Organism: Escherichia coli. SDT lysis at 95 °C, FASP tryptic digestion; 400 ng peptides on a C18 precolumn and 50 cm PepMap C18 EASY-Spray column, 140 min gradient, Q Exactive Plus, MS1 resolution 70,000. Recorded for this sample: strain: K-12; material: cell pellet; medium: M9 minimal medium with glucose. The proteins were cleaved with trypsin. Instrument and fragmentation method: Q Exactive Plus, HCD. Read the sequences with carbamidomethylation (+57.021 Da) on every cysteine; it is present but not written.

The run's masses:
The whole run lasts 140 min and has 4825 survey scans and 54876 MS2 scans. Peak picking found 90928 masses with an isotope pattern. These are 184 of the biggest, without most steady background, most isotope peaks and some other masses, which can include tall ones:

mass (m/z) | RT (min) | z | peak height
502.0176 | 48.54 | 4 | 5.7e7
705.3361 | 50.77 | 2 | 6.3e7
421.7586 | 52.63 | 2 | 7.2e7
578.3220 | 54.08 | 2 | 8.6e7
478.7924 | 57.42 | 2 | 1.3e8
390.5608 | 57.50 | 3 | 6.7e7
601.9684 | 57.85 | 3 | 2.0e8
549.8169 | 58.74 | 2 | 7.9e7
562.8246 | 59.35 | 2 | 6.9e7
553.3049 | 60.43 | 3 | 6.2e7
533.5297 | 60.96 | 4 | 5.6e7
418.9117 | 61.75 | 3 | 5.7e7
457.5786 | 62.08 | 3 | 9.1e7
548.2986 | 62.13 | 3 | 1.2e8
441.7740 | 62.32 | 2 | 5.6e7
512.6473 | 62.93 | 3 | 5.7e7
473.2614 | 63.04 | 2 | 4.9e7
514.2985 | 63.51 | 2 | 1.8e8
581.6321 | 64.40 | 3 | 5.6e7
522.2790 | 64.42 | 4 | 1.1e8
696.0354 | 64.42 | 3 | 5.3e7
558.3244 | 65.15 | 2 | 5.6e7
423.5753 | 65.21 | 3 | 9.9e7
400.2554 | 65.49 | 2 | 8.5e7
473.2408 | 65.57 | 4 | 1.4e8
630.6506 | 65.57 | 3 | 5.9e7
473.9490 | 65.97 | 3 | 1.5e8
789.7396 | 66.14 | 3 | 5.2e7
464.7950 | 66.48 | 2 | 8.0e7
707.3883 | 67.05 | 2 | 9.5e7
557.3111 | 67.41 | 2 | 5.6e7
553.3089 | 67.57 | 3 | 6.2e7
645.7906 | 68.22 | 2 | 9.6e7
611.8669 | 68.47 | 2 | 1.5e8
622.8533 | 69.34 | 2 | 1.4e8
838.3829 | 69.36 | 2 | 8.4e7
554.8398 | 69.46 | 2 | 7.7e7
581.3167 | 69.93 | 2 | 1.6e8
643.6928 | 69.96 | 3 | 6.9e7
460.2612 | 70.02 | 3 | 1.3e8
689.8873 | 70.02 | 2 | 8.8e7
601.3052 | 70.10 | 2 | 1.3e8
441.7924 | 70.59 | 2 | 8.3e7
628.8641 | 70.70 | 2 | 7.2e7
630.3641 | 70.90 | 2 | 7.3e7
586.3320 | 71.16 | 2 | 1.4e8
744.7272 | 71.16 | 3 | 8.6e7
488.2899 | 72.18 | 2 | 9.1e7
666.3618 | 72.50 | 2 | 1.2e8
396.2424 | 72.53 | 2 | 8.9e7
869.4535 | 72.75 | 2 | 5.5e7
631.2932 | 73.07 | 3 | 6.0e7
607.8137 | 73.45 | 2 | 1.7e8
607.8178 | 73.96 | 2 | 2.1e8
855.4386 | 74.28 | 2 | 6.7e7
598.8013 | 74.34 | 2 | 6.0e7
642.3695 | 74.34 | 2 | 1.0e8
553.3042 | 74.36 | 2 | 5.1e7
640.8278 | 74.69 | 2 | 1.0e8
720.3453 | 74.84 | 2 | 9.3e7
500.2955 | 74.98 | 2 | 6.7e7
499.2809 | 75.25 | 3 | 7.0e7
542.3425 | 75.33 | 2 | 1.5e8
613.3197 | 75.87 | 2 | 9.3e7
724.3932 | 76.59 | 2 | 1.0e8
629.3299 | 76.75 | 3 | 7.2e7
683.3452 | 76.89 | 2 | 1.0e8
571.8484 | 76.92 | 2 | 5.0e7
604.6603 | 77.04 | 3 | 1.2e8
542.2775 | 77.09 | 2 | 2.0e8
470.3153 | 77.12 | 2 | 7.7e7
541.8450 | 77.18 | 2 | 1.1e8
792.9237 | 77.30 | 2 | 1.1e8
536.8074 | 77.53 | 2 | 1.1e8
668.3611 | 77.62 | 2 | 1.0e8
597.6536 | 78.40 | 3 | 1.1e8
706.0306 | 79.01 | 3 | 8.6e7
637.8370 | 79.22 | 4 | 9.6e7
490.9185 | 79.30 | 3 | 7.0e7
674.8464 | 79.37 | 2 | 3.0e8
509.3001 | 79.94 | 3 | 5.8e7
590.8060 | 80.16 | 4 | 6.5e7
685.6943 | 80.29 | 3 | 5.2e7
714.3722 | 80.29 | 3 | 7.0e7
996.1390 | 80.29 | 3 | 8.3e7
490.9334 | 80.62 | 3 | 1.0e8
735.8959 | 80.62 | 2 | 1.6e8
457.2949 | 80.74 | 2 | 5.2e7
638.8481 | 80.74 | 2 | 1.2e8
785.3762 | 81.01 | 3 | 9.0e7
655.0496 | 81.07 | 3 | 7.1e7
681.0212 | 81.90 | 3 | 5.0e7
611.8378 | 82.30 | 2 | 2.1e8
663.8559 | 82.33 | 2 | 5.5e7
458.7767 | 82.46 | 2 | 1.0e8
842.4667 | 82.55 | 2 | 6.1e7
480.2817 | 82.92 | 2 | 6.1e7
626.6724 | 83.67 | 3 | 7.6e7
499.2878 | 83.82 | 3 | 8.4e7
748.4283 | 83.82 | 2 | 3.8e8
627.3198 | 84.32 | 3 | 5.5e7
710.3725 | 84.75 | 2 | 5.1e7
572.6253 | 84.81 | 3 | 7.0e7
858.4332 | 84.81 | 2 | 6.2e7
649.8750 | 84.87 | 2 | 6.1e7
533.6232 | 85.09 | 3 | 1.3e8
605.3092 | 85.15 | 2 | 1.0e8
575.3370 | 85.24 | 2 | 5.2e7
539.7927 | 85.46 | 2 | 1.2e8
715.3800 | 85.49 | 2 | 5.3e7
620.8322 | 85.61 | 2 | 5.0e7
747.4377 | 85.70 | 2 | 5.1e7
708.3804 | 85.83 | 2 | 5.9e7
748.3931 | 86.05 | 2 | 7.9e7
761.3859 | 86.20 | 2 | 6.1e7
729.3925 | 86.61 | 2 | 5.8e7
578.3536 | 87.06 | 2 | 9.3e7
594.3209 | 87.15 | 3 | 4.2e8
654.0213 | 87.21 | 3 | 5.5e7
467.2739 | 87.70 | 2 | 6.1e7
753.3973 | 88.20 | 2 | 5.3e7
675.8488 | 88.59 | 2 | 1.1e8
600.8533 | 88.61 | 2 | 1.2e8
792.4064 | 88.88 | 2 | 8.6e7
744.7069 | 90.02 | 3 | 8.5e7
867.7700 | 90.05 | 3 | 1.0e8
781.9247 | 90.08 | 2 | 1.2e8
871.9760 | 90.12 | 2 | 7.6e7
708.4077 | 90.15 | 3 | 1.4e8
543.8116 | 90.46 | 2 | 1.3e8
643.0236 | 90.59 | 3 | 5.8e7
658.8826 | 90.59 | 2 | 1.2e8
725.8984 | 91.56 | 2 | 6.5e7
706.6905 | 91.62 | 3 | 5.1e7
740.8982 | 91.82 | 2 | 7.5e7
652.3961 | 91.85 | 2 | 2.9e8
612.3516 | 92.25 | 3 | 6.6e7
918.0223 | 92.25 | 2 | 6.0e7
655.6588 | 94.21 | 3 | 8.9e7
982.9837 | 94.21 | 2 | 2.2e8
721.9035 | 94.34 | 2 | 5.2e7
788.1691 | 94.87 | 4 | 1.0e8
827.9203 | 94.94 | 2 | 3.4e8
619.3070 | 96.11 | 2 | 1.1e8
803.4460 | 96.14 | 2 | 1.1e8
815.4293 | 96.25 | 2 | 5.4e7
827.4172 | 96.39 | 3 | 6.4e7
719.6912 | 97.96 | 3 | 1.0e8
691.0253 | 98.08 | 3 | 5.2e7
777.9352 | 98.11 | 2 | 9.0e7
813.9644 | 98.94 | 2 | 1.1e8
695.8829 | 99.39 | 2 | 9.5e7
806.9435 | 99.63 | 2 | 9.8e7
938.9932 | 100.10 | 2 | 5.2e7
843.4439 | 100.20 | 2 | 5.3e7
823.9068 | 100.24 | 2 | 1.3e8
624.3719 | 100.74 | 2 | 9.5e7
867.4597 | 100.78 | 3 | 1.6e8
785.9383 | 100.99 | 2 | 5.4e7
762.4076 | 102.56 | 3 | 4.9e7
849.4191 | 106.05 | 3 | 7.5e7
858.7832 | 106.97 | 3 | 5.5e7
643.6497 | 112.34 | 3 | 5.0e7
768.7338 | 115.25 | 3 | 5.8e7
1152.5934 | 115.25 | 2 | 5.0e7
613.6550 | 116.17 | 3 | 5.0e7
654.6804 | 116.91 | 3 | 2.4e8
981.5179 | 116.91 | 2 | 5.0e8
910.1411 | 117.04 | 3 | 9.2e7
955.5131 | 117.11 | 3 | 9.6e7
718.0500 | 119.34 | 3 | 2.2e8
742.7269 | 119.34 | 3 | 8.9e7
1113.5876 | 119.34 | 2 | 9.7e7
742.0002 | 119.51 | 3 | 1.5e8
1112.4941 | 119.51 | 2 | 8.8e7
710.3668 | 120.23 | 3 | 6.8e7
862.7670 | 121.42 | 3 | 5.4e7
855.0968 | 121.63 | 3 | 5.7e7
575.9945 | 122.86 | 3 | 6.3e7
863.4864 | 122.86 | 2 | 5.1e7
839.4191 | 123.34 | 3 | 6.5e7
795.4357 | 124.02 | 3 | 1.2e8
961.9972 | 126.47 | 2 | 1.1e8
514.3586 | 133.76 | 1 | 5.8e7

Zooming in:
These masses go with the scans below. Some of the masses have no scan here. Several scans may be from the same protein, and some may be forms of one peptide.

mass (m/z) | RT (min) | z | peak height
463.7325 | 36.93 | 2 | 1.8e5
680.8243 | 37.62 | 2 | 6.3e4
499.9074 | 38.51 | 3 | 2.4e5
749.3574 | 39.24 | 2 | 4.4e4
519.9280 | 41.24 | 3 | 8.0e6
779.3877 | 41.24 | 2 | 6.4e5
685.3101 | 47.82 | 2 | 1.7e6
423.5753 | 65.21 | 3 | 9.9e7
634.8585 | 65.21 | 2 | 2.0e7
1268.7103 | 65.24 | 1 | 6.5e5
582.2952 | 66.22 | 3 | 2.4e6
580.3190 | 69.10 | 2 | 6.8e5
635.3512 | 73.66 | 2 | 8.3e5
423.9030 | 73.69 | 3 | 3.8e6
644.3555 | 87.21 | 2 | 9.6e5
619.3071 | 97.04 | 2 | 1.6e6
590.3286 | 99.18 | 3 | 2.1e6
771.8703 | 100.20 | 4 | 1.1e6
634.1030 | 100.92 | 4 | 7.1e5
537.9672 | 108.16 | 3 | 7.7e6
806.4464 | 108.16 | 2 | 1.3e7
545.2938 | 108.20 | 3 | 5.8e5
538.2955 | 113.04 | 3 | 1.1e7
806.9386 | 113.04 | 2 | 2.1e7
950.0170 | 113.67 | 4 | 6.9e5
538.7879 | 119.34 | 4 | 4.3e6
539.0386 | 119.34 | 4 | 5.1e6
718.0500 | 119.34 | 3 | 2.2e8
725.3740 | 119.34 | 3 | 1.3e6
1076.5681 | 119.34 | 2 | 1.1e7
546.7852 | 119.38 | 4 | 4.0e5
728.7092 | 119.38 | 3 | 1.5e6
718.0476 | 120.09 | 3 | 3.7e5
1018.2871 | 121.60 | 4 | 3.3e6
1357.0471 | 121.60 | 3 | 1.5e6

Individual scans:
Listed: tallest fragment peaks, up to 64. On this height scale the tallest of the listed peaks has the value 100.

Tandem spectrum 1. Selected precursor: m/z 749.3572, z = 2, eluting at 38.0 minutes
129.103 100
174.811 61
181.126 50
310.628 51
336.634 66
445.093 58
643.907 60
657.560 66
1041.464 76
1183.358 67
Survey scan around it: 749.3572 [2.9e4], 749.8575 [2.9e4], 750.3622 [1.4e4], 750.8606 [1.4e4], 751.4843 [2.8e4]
Assignment: KAQESYWAGNSTR
Confidence: about even, 60%
Ion assignments:
- 1041.46: y9

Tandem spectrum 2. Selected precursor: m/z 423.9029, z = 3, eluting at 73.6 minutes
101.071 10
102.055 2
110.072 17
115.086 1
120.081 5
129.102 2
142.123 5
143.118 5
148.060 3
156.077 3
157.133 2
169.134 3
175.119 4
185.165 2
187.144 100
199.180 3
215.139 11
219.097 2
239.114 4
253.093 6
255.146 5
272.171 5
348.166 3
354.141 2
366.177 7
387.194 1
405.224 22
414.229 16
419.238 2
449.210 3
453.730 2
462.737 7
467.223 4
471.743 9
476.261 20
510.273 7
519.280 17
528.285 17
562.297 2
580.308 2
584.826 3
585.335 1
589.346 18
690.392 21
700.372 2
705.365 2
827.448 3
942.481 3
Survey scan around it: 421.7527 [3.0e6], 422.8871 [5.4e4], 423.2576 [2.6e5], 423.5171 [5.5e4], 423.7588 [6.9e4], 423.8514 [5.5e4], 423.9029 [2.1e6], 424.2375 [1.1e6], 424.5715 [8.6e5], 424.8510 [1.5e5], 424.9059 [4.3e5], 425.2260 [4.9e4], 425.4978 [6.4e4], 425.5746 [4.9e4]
Assignment: TILN[+0.9840]HTLGFPR
Confidence: almost certain, 99%
Ion assignments:
- 187.14: a2
- 405.22: y7-H2O++
- 690.39: y6
- 476.26: y4
- 589.35: y5
- 528.29: y9++
- 519.28: y9-H2O++
- 110.07: imm H
- 414.23: y7++
- 215.14: b2
- 471.74: y8++
- 366.18: int(LN[+0.9840]H)
- 462.74: y8-H2O++
- 253.09: int(N[+0.9840]H)
- 120.08: imm F
- 255.15: y2-NH3
- 272.17: y2
- 239.11: int(HT)
- 467.22: int(LN[+0.9840]HT)
- 175.12: y1
- 827.45: y7
- 942.48: y8
- 584.83: y10++
- 562.30: b5-H2O
- 419.24: y3
- 354.14: int(N[+0.9840]HT)
- 580.31: b5

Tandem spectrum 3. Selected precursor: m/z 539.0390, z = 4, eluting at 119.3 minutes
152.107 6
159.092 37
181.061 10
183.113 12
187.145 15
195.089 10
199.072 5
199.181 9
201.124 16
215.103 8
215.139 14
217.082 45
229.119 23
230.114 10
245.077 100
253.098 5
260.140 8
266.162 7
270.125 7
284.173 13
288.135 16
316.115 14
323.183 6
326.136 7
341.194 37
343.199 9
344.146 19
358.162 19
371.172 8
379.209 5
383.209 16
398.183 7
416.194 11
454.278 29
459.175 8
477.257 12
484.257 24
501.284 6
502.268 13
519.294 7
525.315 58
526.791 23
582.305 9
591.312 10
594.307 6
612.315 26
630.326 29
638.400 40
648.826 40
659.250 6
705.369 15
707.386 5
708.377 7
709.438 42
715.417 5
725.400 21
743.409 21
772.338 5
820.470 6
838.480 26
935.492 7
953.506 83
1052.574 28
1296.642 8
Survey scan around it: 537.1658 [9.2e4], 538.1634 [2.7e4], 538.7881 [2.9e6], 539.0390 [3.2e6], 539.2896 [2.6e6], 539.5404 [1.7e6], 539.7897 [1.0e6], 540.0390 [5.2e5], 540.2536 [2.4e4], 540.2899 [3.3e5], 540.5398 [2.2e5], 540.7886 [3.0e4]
Assignment: LTWTQLLDEVDEALALGHK at M+1
Confidence: almost certain, 99%
Ion assignments:
- 245.08: int(DE)
- 953.51: y9
- 525.32: y5
- 217.08: int(DE-CO)
- 709.44: y7
- 638.40: y6
- 648.83: y12++
- 159.09: imm W
- 341.19: y3
- 454.28: y4
- 630.33: b5
- 1052.57: y10
- 838.48: y8
- 612.32: b5-H2O
- 484.26: b4-H2O
- 526.79: y10++
- 229.12: int(LD)
- 725.40: b6-H2O
- 743.41: b6
- 344.15: int(DEV)
- 358.16: int(LDE)
- 201.12: int(LD-CO)
- 288.14: int(TW)
- 383.21: b3-H2O
- 187.15: a2
- 705.37: y13++
- 215.14: b2
- 316.12: int(DEA)
- 502.27: b4
- 284.17: y2
- 477.26: y9++
- 416.19: int(WTQ)
- 230.11: int(TQ)
- 195.09: int(GH)
- 591.31: y11++
- 343.20: int(TQL)
- 582.31: y11-H2O++
- 215.10: int(VD)
- 459.18: int(DEVD)
- 260.14: int(TW-CO)
- 1296.64: y12
- 398.18: int(WTQ-H2O)
- 266.16: y2-H2O
- 935.49: y9-H2O
- 326.14: int(DEV-H2O)
- 270.13: int(TW-H2O)
- 323.18: y3-H2O
- 820.47: y8-H2O
- 715.42: a6
- 379.21: int(ALGH)

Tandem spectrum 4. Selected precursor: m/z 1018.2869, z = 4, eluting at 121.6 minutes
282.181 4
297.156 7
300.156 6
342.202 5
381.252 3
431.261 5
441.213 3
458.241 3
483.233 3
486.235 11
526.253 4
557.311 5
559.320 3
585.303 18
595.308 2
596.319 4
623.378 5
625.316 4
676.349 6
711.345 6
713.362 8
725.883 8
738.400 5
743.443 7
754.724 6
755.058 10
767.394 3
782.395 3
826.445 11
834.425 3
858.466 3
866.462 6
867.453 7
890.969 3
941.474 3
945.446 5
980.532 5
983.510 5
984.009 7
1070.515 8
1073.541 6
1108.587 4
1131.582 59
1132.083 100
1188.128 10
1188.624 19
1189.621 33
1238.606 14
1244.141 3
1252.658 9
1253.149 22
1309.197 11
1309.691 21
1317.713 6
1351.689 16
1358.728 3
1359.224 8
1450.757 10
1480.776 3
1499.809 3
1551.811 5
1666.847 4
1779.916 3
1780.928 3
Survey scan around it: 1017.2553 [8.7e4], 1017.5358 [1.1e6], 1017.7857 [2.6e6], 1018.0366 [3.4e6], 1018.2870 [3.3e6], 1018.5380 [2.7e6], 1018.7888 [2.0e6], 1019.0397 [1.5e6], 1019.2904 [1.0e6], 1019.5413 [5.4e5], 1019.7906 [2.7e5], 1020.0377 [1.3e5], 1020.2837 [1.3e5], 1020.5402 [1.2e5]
Assignment: GIEWVQIDEPALVLELPQAWLDAYKPAYDALQGQVK at M+3
Confidence: almost certain, 98%
Ion assignments:
- 1132.08: y20++ M+1
- 1131.58: y20++
- 1189.62: y11
- 1309.69: y23++ M+1
- 1188.62: y21++ M+1
- 585.30: b5
- 1351.69: b12
- 1238.61: b11
- 826.45: b7
- 486.24: b4
- 1309.20: y23++
- 1188.13: y21++
- 755.06: y20+++ M+1
- 1450.76: b13
- 713.36: b6
- 1070.52: b9
- 1359.22: y24++ M+1
- 743.44: y7
- 984.01: y17++ M+1
- 297.16: int(PQA)
- 1317.71: y12
- 300.16: b3
- 711.35: int(PQAWLD)
- 754.72: y20+++
- 623.38: int(PALVLE)
- 1551.81: y14
- 342.20: int(VLE)
- 983.51: y17++
- 431.26: y4
- 557.31: a5
- 596.32: int(PQAWL)
- 1666.85: y15
- 282.18: int(PAL)
- 1244.14: y22-NH3++
- 483.23: int(PQAW)
- 1480.78: y13
- 1358.73: y24++
- 559.32: y5
- 1780.93: y16 M+1
- 458.24: a4
- 941.47: b8
- 381.25: int(PALV)
- 858.47: y8
- 1779.92: y16
- 595.31: y11++

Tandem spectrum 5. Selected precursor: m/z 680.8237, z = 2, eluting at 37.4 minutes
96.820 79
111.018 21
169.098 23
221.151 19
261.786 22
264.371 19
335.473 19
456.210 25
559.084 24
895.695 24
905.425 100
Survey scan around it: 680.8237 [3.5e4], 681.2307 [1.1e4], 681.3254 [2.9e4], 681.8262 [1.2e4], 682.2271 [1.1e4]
Assignment: APTGEPAAAAEM[+15.9949]TK
Confidence: about even, 60%
Ion assignments:
- 905.43: y9
- 456.21: b5
- 169.10: b2

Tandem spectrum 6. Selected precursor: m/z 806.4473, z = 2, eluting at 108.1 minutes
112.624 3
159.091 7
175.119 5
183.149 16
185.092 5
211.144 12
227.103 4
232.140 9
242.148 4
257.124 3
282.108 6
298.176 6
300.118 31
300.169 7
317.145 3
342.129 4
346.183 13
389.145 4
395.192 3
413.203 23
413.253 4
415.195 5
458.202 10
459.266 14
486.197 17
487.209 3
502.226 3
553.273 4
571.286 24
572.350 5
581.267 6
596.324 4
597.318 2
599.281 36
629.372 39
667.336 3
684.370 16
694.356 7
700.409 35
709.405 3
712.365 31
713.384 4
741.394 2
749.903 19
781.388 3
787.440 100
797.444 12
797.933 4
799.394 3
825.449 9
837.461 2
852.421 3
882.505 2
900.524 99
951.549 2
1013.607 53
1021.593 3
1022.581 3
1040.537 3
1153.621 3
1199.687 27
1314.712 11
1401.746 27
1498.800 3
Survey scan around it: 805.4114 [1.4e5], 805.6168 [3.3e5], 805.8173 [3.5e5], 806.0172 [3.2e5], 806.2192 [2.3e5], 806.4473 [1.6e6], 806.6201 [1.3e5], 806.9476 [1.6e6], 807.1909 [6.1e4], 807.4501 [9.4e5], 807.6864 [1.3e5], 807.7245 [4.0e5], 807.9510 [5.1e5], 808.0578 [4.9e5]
Assignment: LPSDWLLSAGLINGR
Confidence: almost certain, 99%
Ion assignments:
- 787.44: y8
- 900.52: y9
- 1013.61: y10
- 629.37: y6
- 599.28: b5
- 700.41: y7
- 712.37: b6
- 300.12: int(PSD)
- 1401.75: y13
- 1199.69: y11
- 571.29: a5
- 413.20: b4
- 749.90: y14++
- 486.20: int(PSDW)
- 183.15: a2
- 684.37: a6
- 459.27: y4
- 346.18: y3
- 211.14: b2
- 797.44: precursor-H2O++
- 1314.71: y12
- 825.45: b7
- 232.14: y2
- 300.17: int(WL)
- 159.09: imm W
- 694.36: b6-H2O
- 298.18: b3
- 282.11: int(PSD-H2O)
- 581.27: b5-H2O
- 415.20: int(DWL)
- 185.09: int(PS)
- 175.12: y1
- 572.35: y5
- 389.15: int(SDW)
- 797.93: precursor-NH3++
- 413.25: int(WLL)
- 242.15: int(AGL)
- 1498.80: y14
- 395.19: b4-H2O
- 1040.54: b10
- 1153.62: b11
- 502.23: int(SDWL)
- 741.39: y14-NH3++
Probably mixed in: QAADTPEIQQLQQQVAENPEDAALATQLALQLHQVGR [z=5] - y5 596.32, y6 709.41, y7 837.46, y9 1021.59

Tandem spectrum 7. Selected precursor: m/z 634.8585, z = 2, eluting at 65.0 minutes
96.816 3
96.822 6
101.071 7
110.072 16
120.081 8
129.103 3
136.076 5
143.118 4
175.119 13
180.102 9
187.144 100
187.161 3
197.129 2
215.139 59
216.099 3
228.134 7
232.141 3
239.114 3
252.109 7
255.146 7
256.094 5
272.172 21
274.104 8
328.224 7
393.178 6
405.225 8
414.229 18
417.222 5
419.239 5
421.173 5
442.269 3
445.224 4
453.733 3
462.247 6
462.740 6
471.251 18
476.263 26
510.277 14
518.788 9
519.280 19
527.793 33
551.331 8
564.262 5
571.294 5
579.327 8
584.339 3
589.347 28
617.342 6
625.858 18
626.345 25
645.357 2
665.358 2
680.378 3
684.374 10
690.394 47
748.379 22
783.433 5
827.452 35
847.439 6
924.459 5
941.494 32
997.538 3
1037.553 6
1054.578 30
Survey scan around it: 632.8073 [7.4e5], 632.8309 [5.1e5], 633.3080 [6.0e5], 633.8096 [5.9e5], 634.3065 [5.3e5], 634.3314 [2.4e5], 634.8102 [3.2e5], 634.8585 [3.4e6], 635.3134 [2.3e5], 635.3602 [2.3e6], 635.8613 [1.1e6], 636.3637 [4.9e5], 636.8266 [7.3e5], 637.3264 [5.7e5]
Against scan 2, the neutral mass is about 0.98 Da lighter. The peaks in common include that scan's y1, y2, y3, y4, y5, y6, y7 and y7++. Shifted by that mass, divided by the ion's charge: that scan's b5 to 579.33, y8 to 941.49, y8++ to 471.25, y9++ to 527.79, y10++ to 584.34.
Assignment: TILNHTLGFPR
Confidence: almost certain, 99%
Ion assignments:
- 187.14: a2
- 215.14: b2
- 690.39: y6
- 827.45: y7
- 527.79: y9++
- 941.49: y8
- 1054.58: y9
- 589.35: y5
- 476.26: y4
- 626.35: precursor-NH3++
- 272.17: y2
- 519.28: y9-NH3++
- 471.25: y8++
- 625.86: precursor-H2O++
- 414.23: y7++
- 110.07: imm H
- 175.12: y1
- 518.79: y9-H2O++
- 120.08: imm F
- 579.33: b5
- 405.23: y7-H2O++
- 551.33: a5
- 255.15: y2-NH3
- 252.11: int(NH)
- 328.22: b3
- 228.13: int(LN)
- 1037.55: y9-NH3
- 462.25: y8-H2O++
- 462.74: y8-NH3++
- 419.24: y3
- 924.46: y8-NH3
- 584.34: y10++
- 239.11: int(HT)
- 997.54: b9
- 442.27: b4
- 680.38: b6
- 197.13: b2-H2O

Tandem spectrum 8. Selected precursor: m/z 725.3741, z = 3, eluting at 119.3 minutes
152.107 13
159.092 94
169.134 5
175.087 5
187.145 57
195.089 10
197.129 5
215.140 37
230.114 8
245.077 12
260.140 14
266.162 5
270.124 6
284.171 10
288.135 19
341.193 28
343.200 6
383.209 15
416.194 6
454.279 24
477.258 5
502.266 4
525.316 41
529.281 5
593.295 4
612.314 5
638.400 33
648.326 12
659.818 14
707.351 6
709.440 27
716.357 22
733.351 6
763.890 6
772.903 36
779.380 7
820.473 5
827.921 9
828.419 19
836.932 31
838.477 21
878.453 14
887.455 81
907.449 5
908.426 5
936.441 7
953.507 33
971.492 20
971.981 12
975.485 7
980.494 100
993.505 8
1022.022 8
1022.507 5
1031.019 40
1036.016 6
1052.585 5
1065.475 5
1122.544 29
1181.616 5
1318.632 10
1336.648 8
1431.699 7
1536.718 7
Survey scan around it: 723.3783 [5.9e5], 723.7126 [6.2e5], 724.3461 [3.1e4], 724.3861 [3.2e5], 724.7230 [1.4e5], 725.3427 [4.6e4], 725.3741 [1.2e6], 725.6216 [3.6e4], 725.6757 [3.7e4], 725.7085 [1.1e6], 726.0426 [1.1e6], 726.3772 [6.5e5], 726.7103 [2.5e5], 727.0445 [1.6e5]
Assignment: no confident match

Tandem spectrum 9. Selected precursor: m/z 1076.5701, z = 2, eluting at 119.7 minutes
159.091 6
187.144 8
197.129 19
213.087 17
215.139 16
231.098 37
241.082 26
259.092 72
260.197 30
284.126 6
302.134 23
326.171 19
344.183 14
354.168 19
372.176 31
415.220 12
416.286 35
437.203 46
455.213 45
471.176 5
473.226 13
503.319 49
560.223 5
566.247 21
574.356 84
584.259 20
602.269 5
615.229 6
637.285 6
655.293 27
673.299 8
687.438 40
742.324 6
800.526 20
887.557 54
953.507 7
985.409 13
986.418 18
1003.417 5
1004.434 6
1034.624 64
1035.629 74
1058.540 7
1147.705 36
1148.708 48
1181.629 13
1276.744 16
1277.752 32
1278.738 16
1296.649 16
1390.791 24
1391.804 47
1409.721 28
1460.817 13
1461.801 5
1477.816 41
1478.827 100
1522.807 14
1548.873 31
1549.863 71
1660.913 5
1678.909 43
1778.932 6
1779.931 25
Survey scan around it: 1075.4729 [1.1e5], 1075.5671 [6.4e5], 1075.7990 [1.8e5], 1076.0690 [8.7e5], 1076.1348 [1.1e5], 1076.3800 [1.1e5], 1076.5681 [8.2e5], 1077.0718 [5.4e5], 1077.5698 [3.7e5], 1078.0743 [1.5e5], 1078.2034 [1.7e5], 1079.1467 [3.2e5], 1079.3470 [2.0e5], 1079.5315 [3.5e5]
Assignment: LTWTQLLDEVDEALALGHK
Confidence: highly likely, 90%
Ion assignments:
- 1409.72: y13
- 197.13: b2-H2O
- 1296.65: y12
- 215.14: b2
- 1522.81: y14
- 1181.63: y11
- 187.14: a2
- 953.51: y9
- 159.09: imm W

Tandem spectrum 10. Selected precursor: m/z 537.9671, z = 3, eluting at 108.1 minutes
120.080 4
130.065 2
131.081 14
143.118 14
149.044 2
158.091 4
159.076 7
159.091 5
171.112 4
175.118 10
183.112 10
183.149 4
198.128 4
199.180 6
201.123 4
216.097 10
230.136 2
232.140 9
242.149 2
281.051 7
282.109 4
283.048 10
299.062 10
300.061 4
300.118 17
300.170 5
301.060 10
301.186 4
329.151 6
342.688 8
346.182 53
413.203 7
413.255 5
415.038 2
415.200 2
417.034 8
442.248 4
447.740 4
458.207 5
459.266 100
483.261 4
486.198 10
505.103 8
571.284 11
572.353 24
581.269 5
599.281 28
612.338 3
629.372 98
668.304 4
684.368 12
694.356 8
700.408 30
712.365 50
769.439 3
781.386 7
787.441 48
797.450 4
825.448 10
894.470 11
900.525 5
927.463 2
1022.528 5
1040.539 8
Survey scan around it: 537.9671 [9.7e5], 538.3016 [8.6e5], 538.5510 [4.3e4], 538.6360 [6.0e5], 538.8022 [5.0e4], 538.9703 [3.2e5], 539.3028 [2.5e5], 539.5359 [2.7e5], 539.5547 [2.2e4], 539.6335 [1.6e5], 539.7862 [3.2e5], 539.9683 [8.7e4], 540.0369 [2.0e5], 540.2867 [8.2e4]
The same neutral mass as scan 6, in a different charge state and at about the same time. Shared peaks include scan 6's y2, y3, y4, y5, y6, y7, y8 and y9.
Assignment: LPSDWLLSAGLINGR
Confidence: almost certain, 98%
Ion assignments:
- 459.27: y4
- 629.37: y6
- 346.18: y3
- 712.37: b6
- 787.44: y8
- 700.41: y7
- 599.28: b5
- 572.35: y5
- 300.12: int(PSD)
- 143.12: int(GL-CO)
- 131.08: int(SA-CO)
- 684.37: a6
- 894.47: b8-H2O
- 571.28: a5
- 183.11: int(LS-H2O)
- 486.20: int(PSDW)
- 175.12: y1
- 216.10: int(SAG)
- 825.45: b7
- 232.14: y2
- 694.36: b6-H2O
- 1040.54: b10
- 159.08: int(SA)
- 413.20: b4
- 900.53: y9
- 581.27: b5-H2O
- 413.26: int(WLL)
- 159.09: imm W
- 300.17: int(WL)
- 1022.53: b10-H2O
- 282.11: int(PSD-H2O)
- 183.15: a2
- 171.11: int(GL)
- 797.45: a7
- 201.12: int(LS)
- 158.09: y1-NH3
- 242.15: int(AGL)
- 230.14: y4++
- 415.20: int(DWL)

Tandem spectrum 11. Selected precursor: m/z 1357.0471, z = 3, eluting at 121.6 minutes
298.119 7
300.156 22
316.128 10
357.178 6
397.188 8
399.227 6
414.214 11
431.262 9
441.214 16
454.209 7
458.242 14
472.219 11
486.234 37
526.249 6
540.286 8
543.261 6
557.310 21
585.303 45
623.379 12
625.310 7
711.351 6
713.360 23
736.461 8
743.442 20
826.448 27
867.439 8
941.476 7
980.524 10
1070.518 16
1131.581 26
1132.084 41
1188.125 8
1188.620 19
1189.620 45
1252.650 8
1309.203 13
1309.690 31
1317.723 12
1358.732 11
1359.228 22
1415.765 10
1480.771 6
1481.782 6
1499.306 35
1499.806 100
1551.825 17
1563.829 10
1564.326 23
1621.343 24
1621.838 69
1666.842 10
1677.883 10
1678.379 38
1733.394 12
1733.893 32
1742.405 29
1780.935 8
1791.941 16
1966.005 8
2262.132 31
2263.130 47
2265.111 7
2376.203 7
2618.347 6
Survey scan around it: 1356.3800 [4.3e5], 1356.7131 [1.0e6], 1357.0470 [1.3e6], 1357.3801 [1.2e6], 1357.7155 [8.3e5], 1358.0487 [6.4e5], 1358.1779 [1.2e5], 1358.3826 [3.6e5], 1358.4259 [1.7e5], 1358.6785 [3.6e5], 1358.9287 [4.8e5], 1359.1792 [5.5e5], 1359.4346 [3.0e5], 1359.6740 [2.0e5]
Assignment: GIEWVQIDEPALVLELPQ[+0.9840]AWLDAYKPAYDALQGQVK at M+1
Confidence: highly likely, 90%
Ion assignments:
- 1499.81: y27++
- 1621.84: y29++
- 2263.13: y20
- 1189.62: y11
- 585.30: b5
- 1132.08: y20++
- 1678.38: y30++
- 486.23: b4
- 1733.89: y31-NH3++
- 1309.69: y23++
- 1742.41: y31++
- 826.45: b7
- 1564.33: y28++
- 713.36: b6
- 1359.23: y24++
- 300.16: b3
- 557.31: a5
- 743.44: y7
- 1188.62: y21++
- 1551.83: y14
- 1070.52: b9
- 1791.94: y32++
- 458.24: a4
- 1733.39: y31-H2O++
- 623.38: int(PALVLE)
- 1317.72: y12
- 414.21: int(WVQ)
- 316.13: int(EW)
- 1563.83: b14
- 1415.77: y25++
- 1666.84: y15
- 431.26: y4
- 1966.01: y17
- 941.48: b8
- 298.12: int(EW-H2O)
- 2376.20: y21
- 357.18: int(QID)
- 1480.77: y13
- 1481.78: y13 M+1
- 2618.35: y23
- 543.26: int(EWVQ)

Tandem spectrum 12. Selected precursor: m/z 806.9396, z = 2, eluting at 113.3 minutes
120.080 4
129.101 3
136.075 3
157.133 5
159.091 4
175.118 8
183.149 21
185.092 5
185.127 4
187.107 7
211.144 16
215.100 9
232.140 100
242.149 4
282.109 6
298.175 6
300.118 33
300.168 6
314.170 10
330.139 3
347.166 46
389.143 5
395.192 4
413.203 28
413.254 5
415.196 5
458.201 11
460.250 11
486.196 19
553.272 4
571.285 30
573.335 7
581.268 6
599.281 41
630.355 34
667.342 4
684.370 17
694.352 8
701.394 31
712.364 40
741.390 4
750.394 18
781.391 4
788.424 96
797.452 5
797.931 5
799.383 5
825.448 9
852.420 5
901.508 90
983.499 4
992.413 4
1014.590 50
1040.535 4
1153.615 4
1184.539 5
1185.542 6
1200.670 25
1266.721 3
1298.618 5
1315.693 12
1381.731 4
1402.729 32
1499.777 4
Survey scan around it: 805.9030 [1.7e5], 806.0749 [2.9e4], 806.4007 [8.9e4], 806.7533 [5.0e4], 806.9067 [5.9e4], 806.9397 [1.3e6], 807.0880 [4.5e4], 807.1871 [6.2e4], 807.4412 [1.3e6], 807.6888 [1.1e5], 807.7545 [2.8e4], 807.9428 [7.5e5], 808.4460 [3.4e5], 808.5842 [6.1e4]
Relative to scan 6, the neutral mass is about 0.98 Da heavier. The peaks in common include that scan's b4, b5, b6, b7, b10, b11, y1 and y2. Shifted by that mass: scan 6's y3 to 347.17, y4 to 460.25, y5 to 573.34, y6 to 630.36, y7 to 701.39.
Assignment: LPSDWLLSAGLIN[+0.9840]GR
Confidence: almost certain, 99%
Ion assignments:
- 232.14: y2
- 788.42: y8
- 901.51: y9
- 1014.59: y10
- 347.17: y3
- 599.28: b5
- 712.36: b6
- 630.36: y6
- 300.12: int(PSD)
- 1402.73: y13
- 701.39: y7
- 571.29: a5
- 413.20: b4
- 1200.67: y11
- 183.15: a2
- 486.20: int(PSDW)
- 750.39: y14++
- 684.37: y7-NH3
- 211.14: b2
- 1315.69: y12
- 460.25: y4
- 825.45: b7
- 175.12: y1
- 694.35: b6-H2O
- 573.34: y5
- 298.18: b3
- 581.27: b5-H2O
- 300.17: int(WL)
- 282.11: int(PSD-H2O)
- 389.14: int(SDW)
- 413.25: int(WLL)
- 185.09: int(PS)
- 415.20: int(DWL)
- 797.93: precursor-H2O++
- 797.45: a7
- 395.19: b4-H2O
- 1499.78: y14
- 741.39: y14-H2O++
- 159.09: imm W
- 242.15: int(AGL)
- 1153.62: b11
- 1040.54: b10
- 1381.73: b13
- 330.14: y3-NH3

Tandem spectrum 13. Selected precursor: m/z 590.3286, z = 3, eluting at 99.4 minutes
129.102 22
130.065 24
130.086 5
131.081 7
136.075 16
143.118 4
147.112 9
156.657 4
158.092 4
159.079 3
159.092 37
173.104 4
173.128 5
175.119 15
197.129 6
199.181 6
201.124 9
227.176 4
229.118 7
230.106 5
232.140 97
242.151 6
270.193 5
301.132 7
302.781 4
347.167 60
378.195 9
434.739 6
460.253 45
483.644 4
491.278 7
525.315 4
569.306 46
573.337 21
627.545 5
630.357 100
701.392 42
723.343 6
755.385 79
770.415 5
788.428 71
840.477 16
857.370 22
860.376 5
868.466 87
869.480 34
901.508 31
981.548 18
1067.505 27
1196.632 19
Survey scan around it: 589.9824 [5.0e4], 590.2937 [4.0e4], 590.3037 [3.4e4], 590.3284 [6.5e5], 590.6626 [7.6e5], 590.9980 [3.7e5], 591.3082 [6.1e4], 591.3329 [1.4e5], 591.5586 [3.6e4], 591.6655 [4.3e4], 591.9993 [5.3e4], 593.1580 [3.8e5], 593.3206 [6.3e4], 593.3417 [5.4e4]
Relative to scan 12, this peptide measures about 156.10 Da heavier. The peaks in common include that scan's y2, y3, y4, y5, y6, y7, y8 and y9. Moved by the same mass: that scan's b4 to 569.31 (b5 here), b5 to 755.39 (b6 here), b6 to 868.47 (b7 here), b7 to 981.55 (b8 here), b10 to 1196.63 (b11 here).
Assignment: RLPSDWLLSAGLIN[+0.9840]GR
Confidence: almost certain, 99%
Ion assignments:
- 630.36: y6
- 232.14: y2
- 868.47: b7
- 755.39: b6
- 788.43: y8
- 347.17: y3
- 569.31: b5
- 460.25: y4
- 701.39: y7
- 159.09: imm W
- 901.51: y9
- 573.34: y5
- 1196.63: b11
- 981.55: b8
- 840.48: a7
- 175.12: y1
- 201.12: int(LS)
- 378.20: b6++
- 229.12: int(IN[+0.9840])
- 491.28: b8++
- 242.15: int(AGL)
- 199.18: int(LL-CO)
- 434.74: b7++
- 270.19: b2
- 173.13: int(LS-CO)
- 770.42: y8-H2O
- 158.09: y1-NH3
- 227.18: int(LL)

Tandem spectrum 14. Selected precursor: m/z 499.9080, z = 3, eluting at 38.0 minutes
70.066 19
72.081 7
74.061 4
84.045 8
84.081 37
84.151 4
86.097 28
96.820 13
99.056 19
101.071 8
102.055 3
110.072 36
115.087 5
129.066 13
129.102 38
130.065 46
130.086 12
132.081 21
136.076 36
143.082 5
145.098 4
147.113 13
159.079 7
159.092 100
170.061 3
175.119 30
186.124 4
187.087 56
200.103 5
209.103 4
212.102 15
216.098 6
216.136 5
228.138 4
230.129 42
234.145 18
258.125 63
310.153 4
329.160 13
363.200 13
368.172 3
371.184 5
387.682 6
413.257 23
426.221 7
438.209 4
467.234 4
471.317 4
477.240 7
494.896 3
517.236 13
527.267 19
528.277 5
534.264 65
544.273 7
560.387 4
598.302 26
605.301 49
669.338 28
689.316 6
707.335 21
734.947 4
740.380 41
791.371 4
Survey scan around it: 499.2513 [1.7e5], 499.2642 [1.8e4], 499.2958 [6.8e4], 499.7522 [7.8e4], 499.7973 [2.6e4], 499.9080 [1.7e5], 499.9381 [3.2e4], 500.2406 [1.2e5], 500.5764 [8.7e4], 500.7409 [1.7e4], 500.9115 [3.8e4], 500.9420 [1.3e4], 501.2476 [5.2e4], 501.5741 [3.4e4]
Assignment: KAQESYWAGNSTR
Confidence: almost certain, 99%
Ion assignments:
- 159.09: imm W
- 534.26: y5
- 605.30: y6
- 84.08: imm K-NH3
- 136.08: imm Y
- 175.12: y1
- 707.34: b6
- 363.20: y3
- 517.24: y5-NH3
- 101.07: imm Q
- 84.05: imm E-H2O
- 477.24: y4
- 544.27: b5
- 387.68: y7-NH3++
- 791.37: y7
- 74.06: imm T
- 438.21: b7-H2O++
- 102.06: imm E
Probably mixed in: AWAAATGGHR [z=2] - b2 258.13, b3 329.16, y4 426.22, y5 527.27, y6 598.30, y7 669.34, y8 740.38

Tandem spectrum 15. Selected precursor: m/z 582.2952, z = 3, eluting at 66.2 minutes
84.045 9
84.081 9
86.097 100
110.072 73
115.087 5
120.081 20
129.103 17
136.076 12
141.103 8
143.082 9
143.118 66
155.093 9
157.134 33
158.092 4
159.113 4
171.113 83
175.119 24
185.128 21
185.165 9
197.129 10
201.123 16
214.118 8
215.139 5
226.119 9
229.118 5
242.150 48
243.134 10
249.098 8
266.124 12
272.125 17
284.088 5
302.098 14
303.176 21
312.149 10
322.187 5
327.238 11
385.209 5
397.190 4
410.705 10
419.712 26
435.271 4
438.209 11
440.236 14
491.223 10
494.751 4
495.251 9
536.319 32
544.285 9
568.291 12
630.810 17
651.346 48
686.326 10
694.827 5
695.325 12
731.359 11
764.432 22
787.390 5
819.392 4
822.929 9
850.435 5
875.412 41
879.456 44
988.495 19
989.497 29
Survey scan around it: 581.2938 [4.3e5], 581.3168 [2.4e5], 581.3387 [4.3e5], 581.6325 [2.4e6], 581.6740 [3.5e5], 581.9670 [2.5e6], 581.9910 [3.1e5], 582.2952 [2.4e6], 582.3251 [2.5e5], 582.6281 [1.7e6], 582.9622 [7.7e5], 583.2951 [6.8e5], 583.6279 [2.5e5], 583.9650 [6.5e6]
Assignment: HQNKDGSVDIDTLFR
Confidence: highly likely, 90%
Ion assignments:
- 86.10: imm L/I
- 110.07: imm H
- 651.35: y5
- 879.46: y7
- 536.32: y4
- 175.12: y1
- 764.43: y6
- 120.08: imm F
- 440.24: y7++
- 266.12: b2
- 312.15: b5++
- 491.22: b9++
- 84.05: imm Q-NH3
- 84.08: imm K-NH3
- 249.10: b2-NH3
- 322.19: y2
- 158.09: y1-NH3
- 435.27: y3
Probably mixed in: VAALEGDVLGSYQHGAR [z=3] - b2 171.11, b3 242.15, y3 303.18, y5 568.29, y6 731.36, y8 875.41, y9 988.50

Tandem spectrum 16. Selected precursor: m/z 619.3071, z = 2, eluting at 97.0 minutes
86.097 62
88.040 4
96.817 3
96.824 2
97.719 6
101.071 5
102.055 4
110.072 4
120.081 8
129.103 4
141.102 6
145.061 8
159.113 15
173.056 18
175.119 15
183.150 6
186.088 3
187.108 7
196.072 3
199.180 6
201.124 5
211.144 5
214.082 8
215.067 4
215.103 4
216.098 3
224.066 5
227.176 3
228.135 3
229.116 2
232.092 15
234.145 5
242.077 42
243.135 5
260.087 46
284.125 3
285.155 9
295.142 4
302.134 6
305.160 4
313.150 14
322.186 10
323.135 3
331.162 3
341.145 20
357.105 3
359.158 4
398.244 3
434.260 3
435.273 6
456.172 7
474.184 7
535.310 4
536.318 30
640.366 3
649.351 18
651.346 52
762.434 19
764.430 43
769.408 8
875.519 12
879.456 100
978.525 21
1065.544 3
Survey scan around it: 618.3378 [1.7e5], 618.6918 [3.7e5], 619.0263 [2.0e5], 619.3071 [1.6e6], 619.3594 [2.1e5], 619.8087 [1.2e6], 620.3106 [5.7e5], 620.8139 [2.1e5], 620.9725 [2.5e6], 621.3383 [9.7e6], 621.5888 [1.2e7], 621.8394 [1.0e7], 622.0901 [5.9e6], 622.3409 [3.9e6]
Relative to scan 15, the neutral mass is about 507.26 Da lighter. The peaks in common include scan 15's y1, y2, y3, y4, y5, y6 and y7.
Assignment: DGSVDIDTLFR
Confidence: almost certain, 99%
Ion assignments:
- 879.46: y7
- 86.10: imm L/I
- 651.35: y5
- 260.09: b3
- 764.43: y6
- 242.08: b3-H2O
- 536.32: y4
- 978.53: y8
- 341.15: b4-H2O
- 173.06: b2
- 159.11: int(SV-CO)
- 175.12: y1
- 232.09: a3
- 322.19: y2
- 145.06: a2
- 120.08: imm F
- 474.18: b5
- 187.11: int(SV)
- 456.17: b5-H2O
- 435.27: y3
- 302.13: int(SVD)
- 201.12: int(DI-CO)
- 215.10: int(VD)
- 359.16: b4
- 88.04: a1
- 305.16: y2-NH3
- 331.16: a4
- 284.13: int(SVD-H2O)
- 229.12: int(DI)

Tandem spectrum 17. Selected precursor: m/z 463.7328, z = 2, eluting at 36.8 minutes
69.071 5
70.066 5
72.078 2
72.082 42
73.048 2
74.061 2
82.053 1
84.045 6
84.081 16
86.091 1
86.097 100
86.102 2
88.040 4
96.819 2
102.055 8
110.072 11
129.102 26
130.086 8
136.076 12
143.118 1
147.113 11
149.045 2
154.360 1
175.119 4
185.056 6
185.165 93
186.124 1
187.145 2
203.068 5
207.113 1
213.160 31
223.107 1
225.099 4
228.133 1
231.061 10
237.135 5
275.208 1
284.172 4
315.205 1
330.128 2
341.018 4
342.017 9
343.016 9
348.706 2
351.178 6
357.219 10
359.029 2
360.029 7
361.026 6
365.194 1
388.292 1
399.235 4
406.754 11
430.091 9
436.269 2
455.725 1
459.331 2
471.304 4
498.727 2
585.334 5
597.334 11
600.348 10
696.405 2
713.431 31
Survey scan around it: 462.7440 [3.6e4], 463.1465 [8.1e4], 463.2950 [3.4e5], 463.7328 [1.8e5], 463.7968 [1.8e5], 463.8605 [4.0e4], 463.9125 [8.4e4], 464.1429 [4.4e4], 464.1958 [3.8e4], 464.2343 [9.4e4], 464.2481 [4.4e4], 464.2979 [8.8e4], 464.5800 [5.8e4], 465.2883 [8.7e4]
Assignment: DDVAELHK
Confidence: highly likely, 90%
Ion assignments:
- 86.10: imm L/I
- 72.08: imm V
- 129.10: y1-H2O
- 84.08: imm K-NH3
- 597.33: y5
- 147.11: y1
- 110.07: imm H
- 231.06: b2
- 130.09: y1-NH3
- 102.06: imm E
- 84.05: imm E-H2O
- 203.07: a2
- 284.17: y2
- 88.04: a1
- 348.71: y6++
- 696.41: y6
- 330.13: b3
Probably mixed in: IVIERPAK [z=2] - b2 213.16, y3 315.21, y4 471.30, y5 600.35, y6 713.43

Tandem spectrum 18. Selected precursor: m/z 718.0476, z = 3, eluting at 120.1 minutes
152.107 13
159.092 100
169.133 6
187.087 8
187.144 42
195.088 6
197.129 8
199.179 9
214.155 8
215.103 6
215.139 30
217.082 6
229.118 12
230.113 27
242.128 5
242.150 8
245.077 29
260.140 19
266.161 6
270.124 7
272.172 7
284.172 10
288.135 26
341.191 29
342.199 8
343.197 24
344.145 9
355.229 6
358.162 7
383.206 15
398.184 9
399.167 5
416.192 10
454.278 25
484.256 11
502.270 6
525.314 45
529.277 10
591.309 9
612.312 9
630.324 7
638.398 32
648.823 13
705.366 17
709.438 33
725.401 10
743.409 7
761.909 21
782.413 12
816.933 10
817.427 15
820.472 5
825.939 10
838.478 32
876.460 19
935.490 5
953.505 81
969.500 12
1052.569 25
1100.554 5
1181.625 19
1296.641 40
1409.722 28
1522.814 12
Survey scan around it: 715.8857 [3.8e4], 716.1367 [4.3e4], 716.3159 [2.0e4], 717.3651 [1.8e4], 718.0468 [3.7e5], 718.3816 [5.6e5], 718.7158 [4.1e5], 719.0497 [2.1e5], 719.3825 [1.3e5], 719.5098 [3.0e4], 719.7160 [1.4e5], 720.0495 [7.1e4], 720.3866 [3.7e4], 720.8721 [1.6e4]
The same neutral mass as scan 9, at another charge and at about the same time. The peaks in common include that scan's b2, y9, y11, y12, y13 and y14.
Assignment: LTWTQLLDEVDEALALGHK
Confidence: almost certain, 99%
Ion assignments:
- 159.09: imm W
- 953.51: y9
- 525.31: y5
- 187.14: a2
- 1296.64: y12
- 709.44: y7
- 838.48: y8
- 638.40: y6
- 215.14: b2
- 341.19: y3
- 245.08: int(DE)
- 1409.72: y13
- 230.11: int(TQ)
- 288.14: int(TW)
- 454.28: y4
- 1052.57: y10
- 343.20: int(TQL)
- 761.91: y14++
- 876.46: y16++
- 260.14: int(TW-CO)
- 1181.63: y11
- 705.37: y13++
- 383.21: b3-H2O
- 817.43: y15-NH3++
- 648.82: y12++
- 969.50: y17++
- 1522.81: y14
- 229.12: int(LD)
- 484.26: b4-H2O
- 825.94: y15++
- 416.19: int(WTQ)
- 284.17: y2
- 816.93: y15-H2O++
- 725.40: b6-H2O
- 529.28: int(WTQL)
- 612.31: b5-H2O
- 344.15: int(DEV)
- 591.31: y11++
- 398.18: int(WTQ-H2O)
- 242.15: int(QL)
- 342.20: int(LLD)
- 214.16: int(QL-CO)
- 197.13: b2-H2O
- 358.16: int(LDE)
- 630.32: b5
- 743.41: b6
- 270.12: int(TW-H2O)
- 266.16: y2-H2O
- 215.10: int(VD)
- 217.08: int(DE-CO)
- 502.27: b4
- 195.09: int(GH)
- 1100.55: b9
- 935.49: y9-H2O
- 820.47: y8-H2O

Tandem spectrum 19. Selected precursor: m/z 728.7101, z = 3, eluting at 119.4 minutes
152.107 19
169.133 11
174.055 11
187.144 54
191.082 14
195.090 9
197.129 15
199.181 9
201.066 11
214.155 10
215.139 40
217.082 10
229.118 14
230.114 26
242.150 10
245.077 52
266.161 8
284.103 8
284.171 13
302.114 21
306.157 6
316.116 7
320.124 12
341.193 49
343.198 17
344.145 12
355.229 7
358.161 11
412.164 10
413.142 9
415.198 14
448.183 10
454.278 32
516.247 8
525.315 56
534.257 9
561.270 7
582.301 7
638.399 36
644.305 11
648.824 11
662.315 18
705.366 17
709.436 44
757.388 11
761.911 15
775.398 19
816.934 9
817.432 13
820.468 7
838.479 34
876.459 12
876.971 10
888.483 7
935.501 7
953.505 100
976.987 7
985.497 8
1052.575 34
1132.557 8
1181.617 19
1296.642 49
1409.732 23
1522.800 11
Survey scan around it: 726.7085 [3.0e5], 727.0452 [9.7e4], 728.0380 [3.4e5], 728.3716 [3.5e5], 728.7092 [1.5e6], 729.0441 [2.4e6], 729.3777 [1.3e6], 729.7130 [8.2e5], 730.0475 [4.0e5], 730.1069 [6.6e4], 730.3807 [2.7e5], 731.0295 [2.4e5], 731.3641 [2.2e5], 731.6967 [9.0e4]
Against scan 9, this peptide measures about 31.98 Da heavier. Recurring here: that scan's b2, y9, y11, y12, y13 and y14.
Assignment: LTW[+31.9898]TQLLDEVDEALALGHK
Confidence: highly likely, 90%
Ion assignments:
- 953.51: y9
- 525.32: y5
- 187.14: a2
- 245.08: int(DE)
- 1296.64: y12
- 341.19: y3
- 709.44: y7
- 215.14: b2
- 638.40: y6
- 838.48: y8
- 1052.58: y10
- 454.28: y4
- 230.11: int(TQ)
- 1409.73: y13
- 302.11: int(TW[+31.9898]-H2O)
- 775.40: b6
- 1181.62: y11
- 662.32: b5
- 343.20: int(TQL)
- 705.37: y13++
- 761.91: y14++
- 197.13: b2-H2O
- 415.20: b3-H2O
- 229.12: int(LD)
- 817.43: y15-NH3++
- 284.17: y2
- 320.12: int(TW[+31.9898])
- 876.46: y16++
- 344.15: int(DEV)
- 1522.80: y14
- 644.31: b5-H2O
- 757.39: b6-H2O
- 358.16: int(LDE)
- 648.82: y12++
- 214.16: int(QL-CO)
- 217.08: int(DE-CO)
- 242.15: int(QL)
- 448.18: int(W[+31.9898]TQ)
- 534.26: b4
- 195.09: int(GH)
- 816.93: y15-H2O++
- 516.25: b4-H2O
- 266.16: y2-H2O
- 985.50: y17++
- 1132.56: b9
- 820.47: y8-H2O
- 582.30: y11-H2O++
- 976.99: y17-NH3++
- 888.48: b7
- 561.27: int(W[+31.9898]TQL)
- 935.50: y9-H2O
- 316.12: int(DEA)

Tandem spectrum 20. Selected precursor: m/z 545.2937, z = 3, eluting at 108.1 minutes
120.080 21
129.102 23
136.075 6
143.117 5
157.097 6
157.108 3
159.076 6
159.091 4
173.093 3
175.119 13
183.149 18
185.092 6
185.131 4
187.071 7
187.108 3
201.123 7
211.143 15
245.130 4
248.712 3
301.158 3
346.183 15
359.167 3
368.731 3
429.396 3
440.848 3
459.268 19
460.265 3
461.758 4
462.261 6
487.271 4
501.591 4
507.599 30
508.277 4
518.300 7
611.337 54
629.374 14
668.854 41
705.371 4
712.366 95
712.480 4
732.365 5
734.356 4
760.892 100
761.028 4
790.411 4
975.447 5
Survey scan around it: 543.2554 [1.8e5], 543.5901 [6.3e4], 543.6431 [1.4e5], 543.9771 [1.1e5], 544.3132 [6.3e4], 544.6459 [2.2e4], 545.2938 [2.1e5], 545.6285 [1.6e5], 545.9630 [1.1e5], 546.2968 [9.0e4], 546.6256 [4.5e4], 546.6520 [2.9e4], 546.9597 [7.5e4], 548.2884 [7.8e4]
Assignment: no peptide assigned

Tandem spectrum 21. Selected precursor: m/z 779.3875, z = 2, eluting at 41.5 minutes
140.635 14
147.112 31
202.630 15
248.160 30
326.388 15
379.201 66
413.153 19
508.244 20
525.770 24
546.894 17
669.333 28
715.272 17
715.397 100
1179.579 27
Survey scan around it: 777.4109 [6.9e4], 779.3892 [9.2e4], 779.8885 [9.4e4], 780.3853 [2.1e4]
Assignment: GRAPTGEPAAAAEMTK
Confidence: highly likely, 90%
Ion assignments:
- 379.20: y3
- 147.11: y1
- 248.16: y2
- 669.33: b7
- 1179.58: b13
- 525.77: b12++
- 508.24: y4

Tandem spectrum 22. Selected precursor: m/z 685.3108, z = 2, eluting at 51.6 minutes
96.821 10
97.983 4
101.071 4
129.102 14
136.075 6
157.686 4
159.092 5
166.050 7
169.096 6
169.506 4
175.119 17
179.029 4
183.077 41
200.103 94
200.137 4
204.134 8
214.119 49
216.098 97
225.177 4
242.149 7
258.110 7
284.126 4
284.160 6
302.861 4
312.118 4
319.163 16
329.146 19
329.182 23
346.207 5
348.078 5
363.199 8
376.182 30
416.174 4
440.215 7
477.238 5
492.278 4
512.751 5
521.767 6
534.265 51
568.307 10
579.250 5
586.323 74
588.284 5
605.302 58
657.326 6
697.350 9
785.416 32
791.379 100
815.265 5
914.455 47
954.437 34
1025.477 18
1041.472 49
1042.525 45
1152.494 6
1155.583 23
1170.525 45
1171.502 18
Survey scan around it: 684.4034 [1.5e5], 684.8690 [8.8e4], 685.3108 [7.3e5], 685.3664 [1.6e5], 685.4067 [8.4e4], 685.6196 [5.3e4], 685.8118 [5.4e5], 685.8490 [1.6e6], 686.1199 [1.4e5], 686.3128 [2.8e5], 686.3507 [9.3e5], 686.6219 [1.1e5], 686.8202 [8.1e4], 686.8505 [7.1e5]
Relative to scan 14, the neutral mass is about 128.10 Da lighter. Shared peaks include that scan's y1, y3, y4, y5, y6 and y7. Shifted by that mass: that scan's b5 to 416.17 (b4 here), b6 to 579.25 (b5 here).
Assignment: AQESYWAGNSTR
Confidence: almost certain, 99%
Ion assignments:
- 791.38: y7
- 200.10: b2
- 605.30: y6
- 534.27: y5
- 1041.47: y9
- 1170.53: y10
- 183.08: b2-NH3
- 954.44: y8
- 329.15: b3
- 175.12: y1
- 363.20: y3
- 258.11: int(QE)
- 1152.49: y10-H2O
- 136.08: imm Y
- 159.09: imm W
- 579.25: b5
- 588.28: y6-NH3
- 477.24: y4
- 312.12: b3-NH3
- 101.07: imm Q
- 416.17: b4

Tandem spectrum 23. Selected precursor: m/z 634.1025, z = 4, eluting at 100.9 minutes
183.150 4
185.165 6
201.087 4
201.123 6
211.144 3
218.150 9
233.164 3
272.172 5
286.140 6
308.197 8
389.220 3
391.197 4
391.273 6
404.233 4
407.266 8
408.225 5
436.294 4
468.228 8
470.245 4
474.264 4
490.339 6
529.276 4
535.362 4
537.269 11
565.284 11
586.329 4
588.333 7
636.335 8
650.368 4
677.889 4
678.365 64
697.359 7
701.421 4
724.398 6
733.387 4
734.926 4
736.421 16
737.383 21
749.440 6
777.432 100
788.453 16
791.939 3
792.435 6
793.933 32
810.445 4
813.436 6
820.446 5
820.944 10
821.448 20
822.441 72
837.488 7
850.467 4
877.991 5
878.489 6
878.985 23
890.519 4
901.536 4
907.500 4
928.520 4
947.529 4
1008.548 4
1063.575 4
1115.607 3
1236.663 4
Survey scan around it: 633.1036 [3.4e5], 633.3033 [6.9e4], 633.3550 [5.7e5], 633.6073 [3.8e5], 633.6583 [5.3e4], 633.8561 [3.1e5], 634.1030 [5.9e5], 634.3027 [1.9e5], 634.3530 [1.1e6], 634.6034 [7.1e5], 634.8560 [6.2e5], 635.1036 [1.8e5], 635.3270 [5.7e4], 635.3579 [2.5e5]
Assignment: CVKPPIVIGDVSRPAPITVEWAK at M+1
Confidence: about even, 60%
Ion assignments:
- 777.43: b7-NH3
- 678.37: b6-NH3
- 565.28: b5-NH3
- 218.15: y2
- 407.27: int(PPIV)
- 468.23: b4-NH3
- 308.20: int(PPI)
- 201.12: y2-NH3
- 286.14: int(IGD)
- 813.44: y15++
- 733.39: y6
- 436.29: int(KPPI)
- 947.53: b9-NH3
- 404.23: y3
- 890.52: b8-NH3
- 389.22: b7-NH3++

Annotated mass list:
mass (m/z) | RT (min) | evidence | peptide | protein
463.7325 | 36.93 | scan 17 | DDVAELHK | metE
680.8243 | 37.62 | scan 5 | APTGEPAAAAEM[+15.9949]TK (uncertain) | metE, if the peptide is right
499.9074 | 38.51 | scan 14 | KAQESYWAGNSTR | metE
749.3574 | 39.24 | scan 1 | KAQESYWAGNSTR (uncertain) | metE, if the peptide is right
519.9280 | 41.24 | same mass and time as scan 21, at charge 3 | GRAPTGEPAAAAEMTK | metE
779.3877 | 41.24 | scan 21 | GRAPTGEPAAAAEMTK | metE
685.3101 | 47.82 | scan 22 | AQESYWAGNSTR | metE
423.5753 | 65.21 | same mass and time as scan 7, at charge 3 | TILNHTLGFPR | metE
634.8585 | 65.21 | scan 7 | TILNHTLGFPR | metE
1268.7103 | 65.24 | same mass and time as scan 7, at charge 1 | TILNHTLGFPR | metE
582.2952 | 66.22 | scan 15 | HQNKDGSVDIDTLFR | metE
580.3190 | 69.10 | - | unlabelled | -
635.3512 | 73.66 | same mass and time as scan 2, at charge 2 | TILN[+0.9840]HTLGFPR | metE
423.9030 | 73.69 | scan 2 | TILN[+0.9840]HTLGFPR | metE
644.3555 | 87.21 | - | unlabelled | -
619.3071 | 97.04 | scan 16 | DGSVDIDTLFR | metE
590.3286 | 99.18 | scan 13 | RLPSDWLLSAGLIN[+0.9840]GR | metE
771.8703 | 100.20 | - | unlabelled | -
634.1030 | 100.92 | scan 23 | CVKPPIVIGDVSRPAPITVEWAK at M+1 (uncertain) | a variant or close relative of metE, if the peptide is right
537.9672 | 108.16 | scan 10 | LPSDWLLSAGLINGR | metE
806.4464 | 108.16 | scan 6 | LPSDWLLSAGLINGR | metE
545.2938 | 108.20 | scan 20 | unlabelled | -
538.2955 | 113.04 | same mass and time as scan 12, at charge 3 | LPSDWLLSAGLIN[+0.9840]GR | metE
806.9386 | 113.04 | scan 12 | LPSDWLLSAGLIN[+0.9840]GR | metE
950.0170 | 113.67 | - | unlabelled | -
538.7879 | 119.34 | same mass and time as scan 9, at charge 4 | LTWTQLLDEVDEALALGHK | metE
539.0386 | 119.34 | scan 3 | LTWTQLLDEVDEALALGHK at M+1 | metE
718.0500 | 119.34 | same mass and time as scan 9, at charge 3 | LTWTQLLDEVDEALALGHK | metE
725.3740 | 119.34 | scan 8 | unlabelled | -
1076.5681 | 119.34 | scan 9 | LTWTQLLDEVDEALALGHK | metE
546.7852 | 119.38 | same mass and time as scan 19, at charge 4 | LTW[+31.9898]TQLLDEVDEALALGHK | metE
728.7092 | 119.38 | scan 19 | LTW[+31.9898]TQLLDEVDEALALGHK | metE
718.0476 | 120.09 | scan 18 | LTWTQLLDEVDEALALGHK | metE
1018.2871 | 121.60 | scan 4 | GIEWVQIDEPALVLELPQAWLDAYKPAYDALQGQVK at M+3 | metE
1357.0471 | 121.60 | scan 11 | GIEWVQIDEPALVLELPQ[+0.9840]AWLDAYKPAYDALQGQVK at M+1 | metE

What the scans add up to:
- Scans 2, 3, 4, 6, 7, 9, 10, 11, 12, 13, 14, 15, 16, 17, 18, 19, 21 and 22: 11 peptides of 5-methyltetrahydropteroyltriglutamate--homocysteine methyltransferase (metE, P25665). These scans cover residues 2-12, 21-33, 84-98, 102-117, 138-156, 202-237 and 271-294 of its 753 residues. Scans 1, 5 and 23 may belong here too.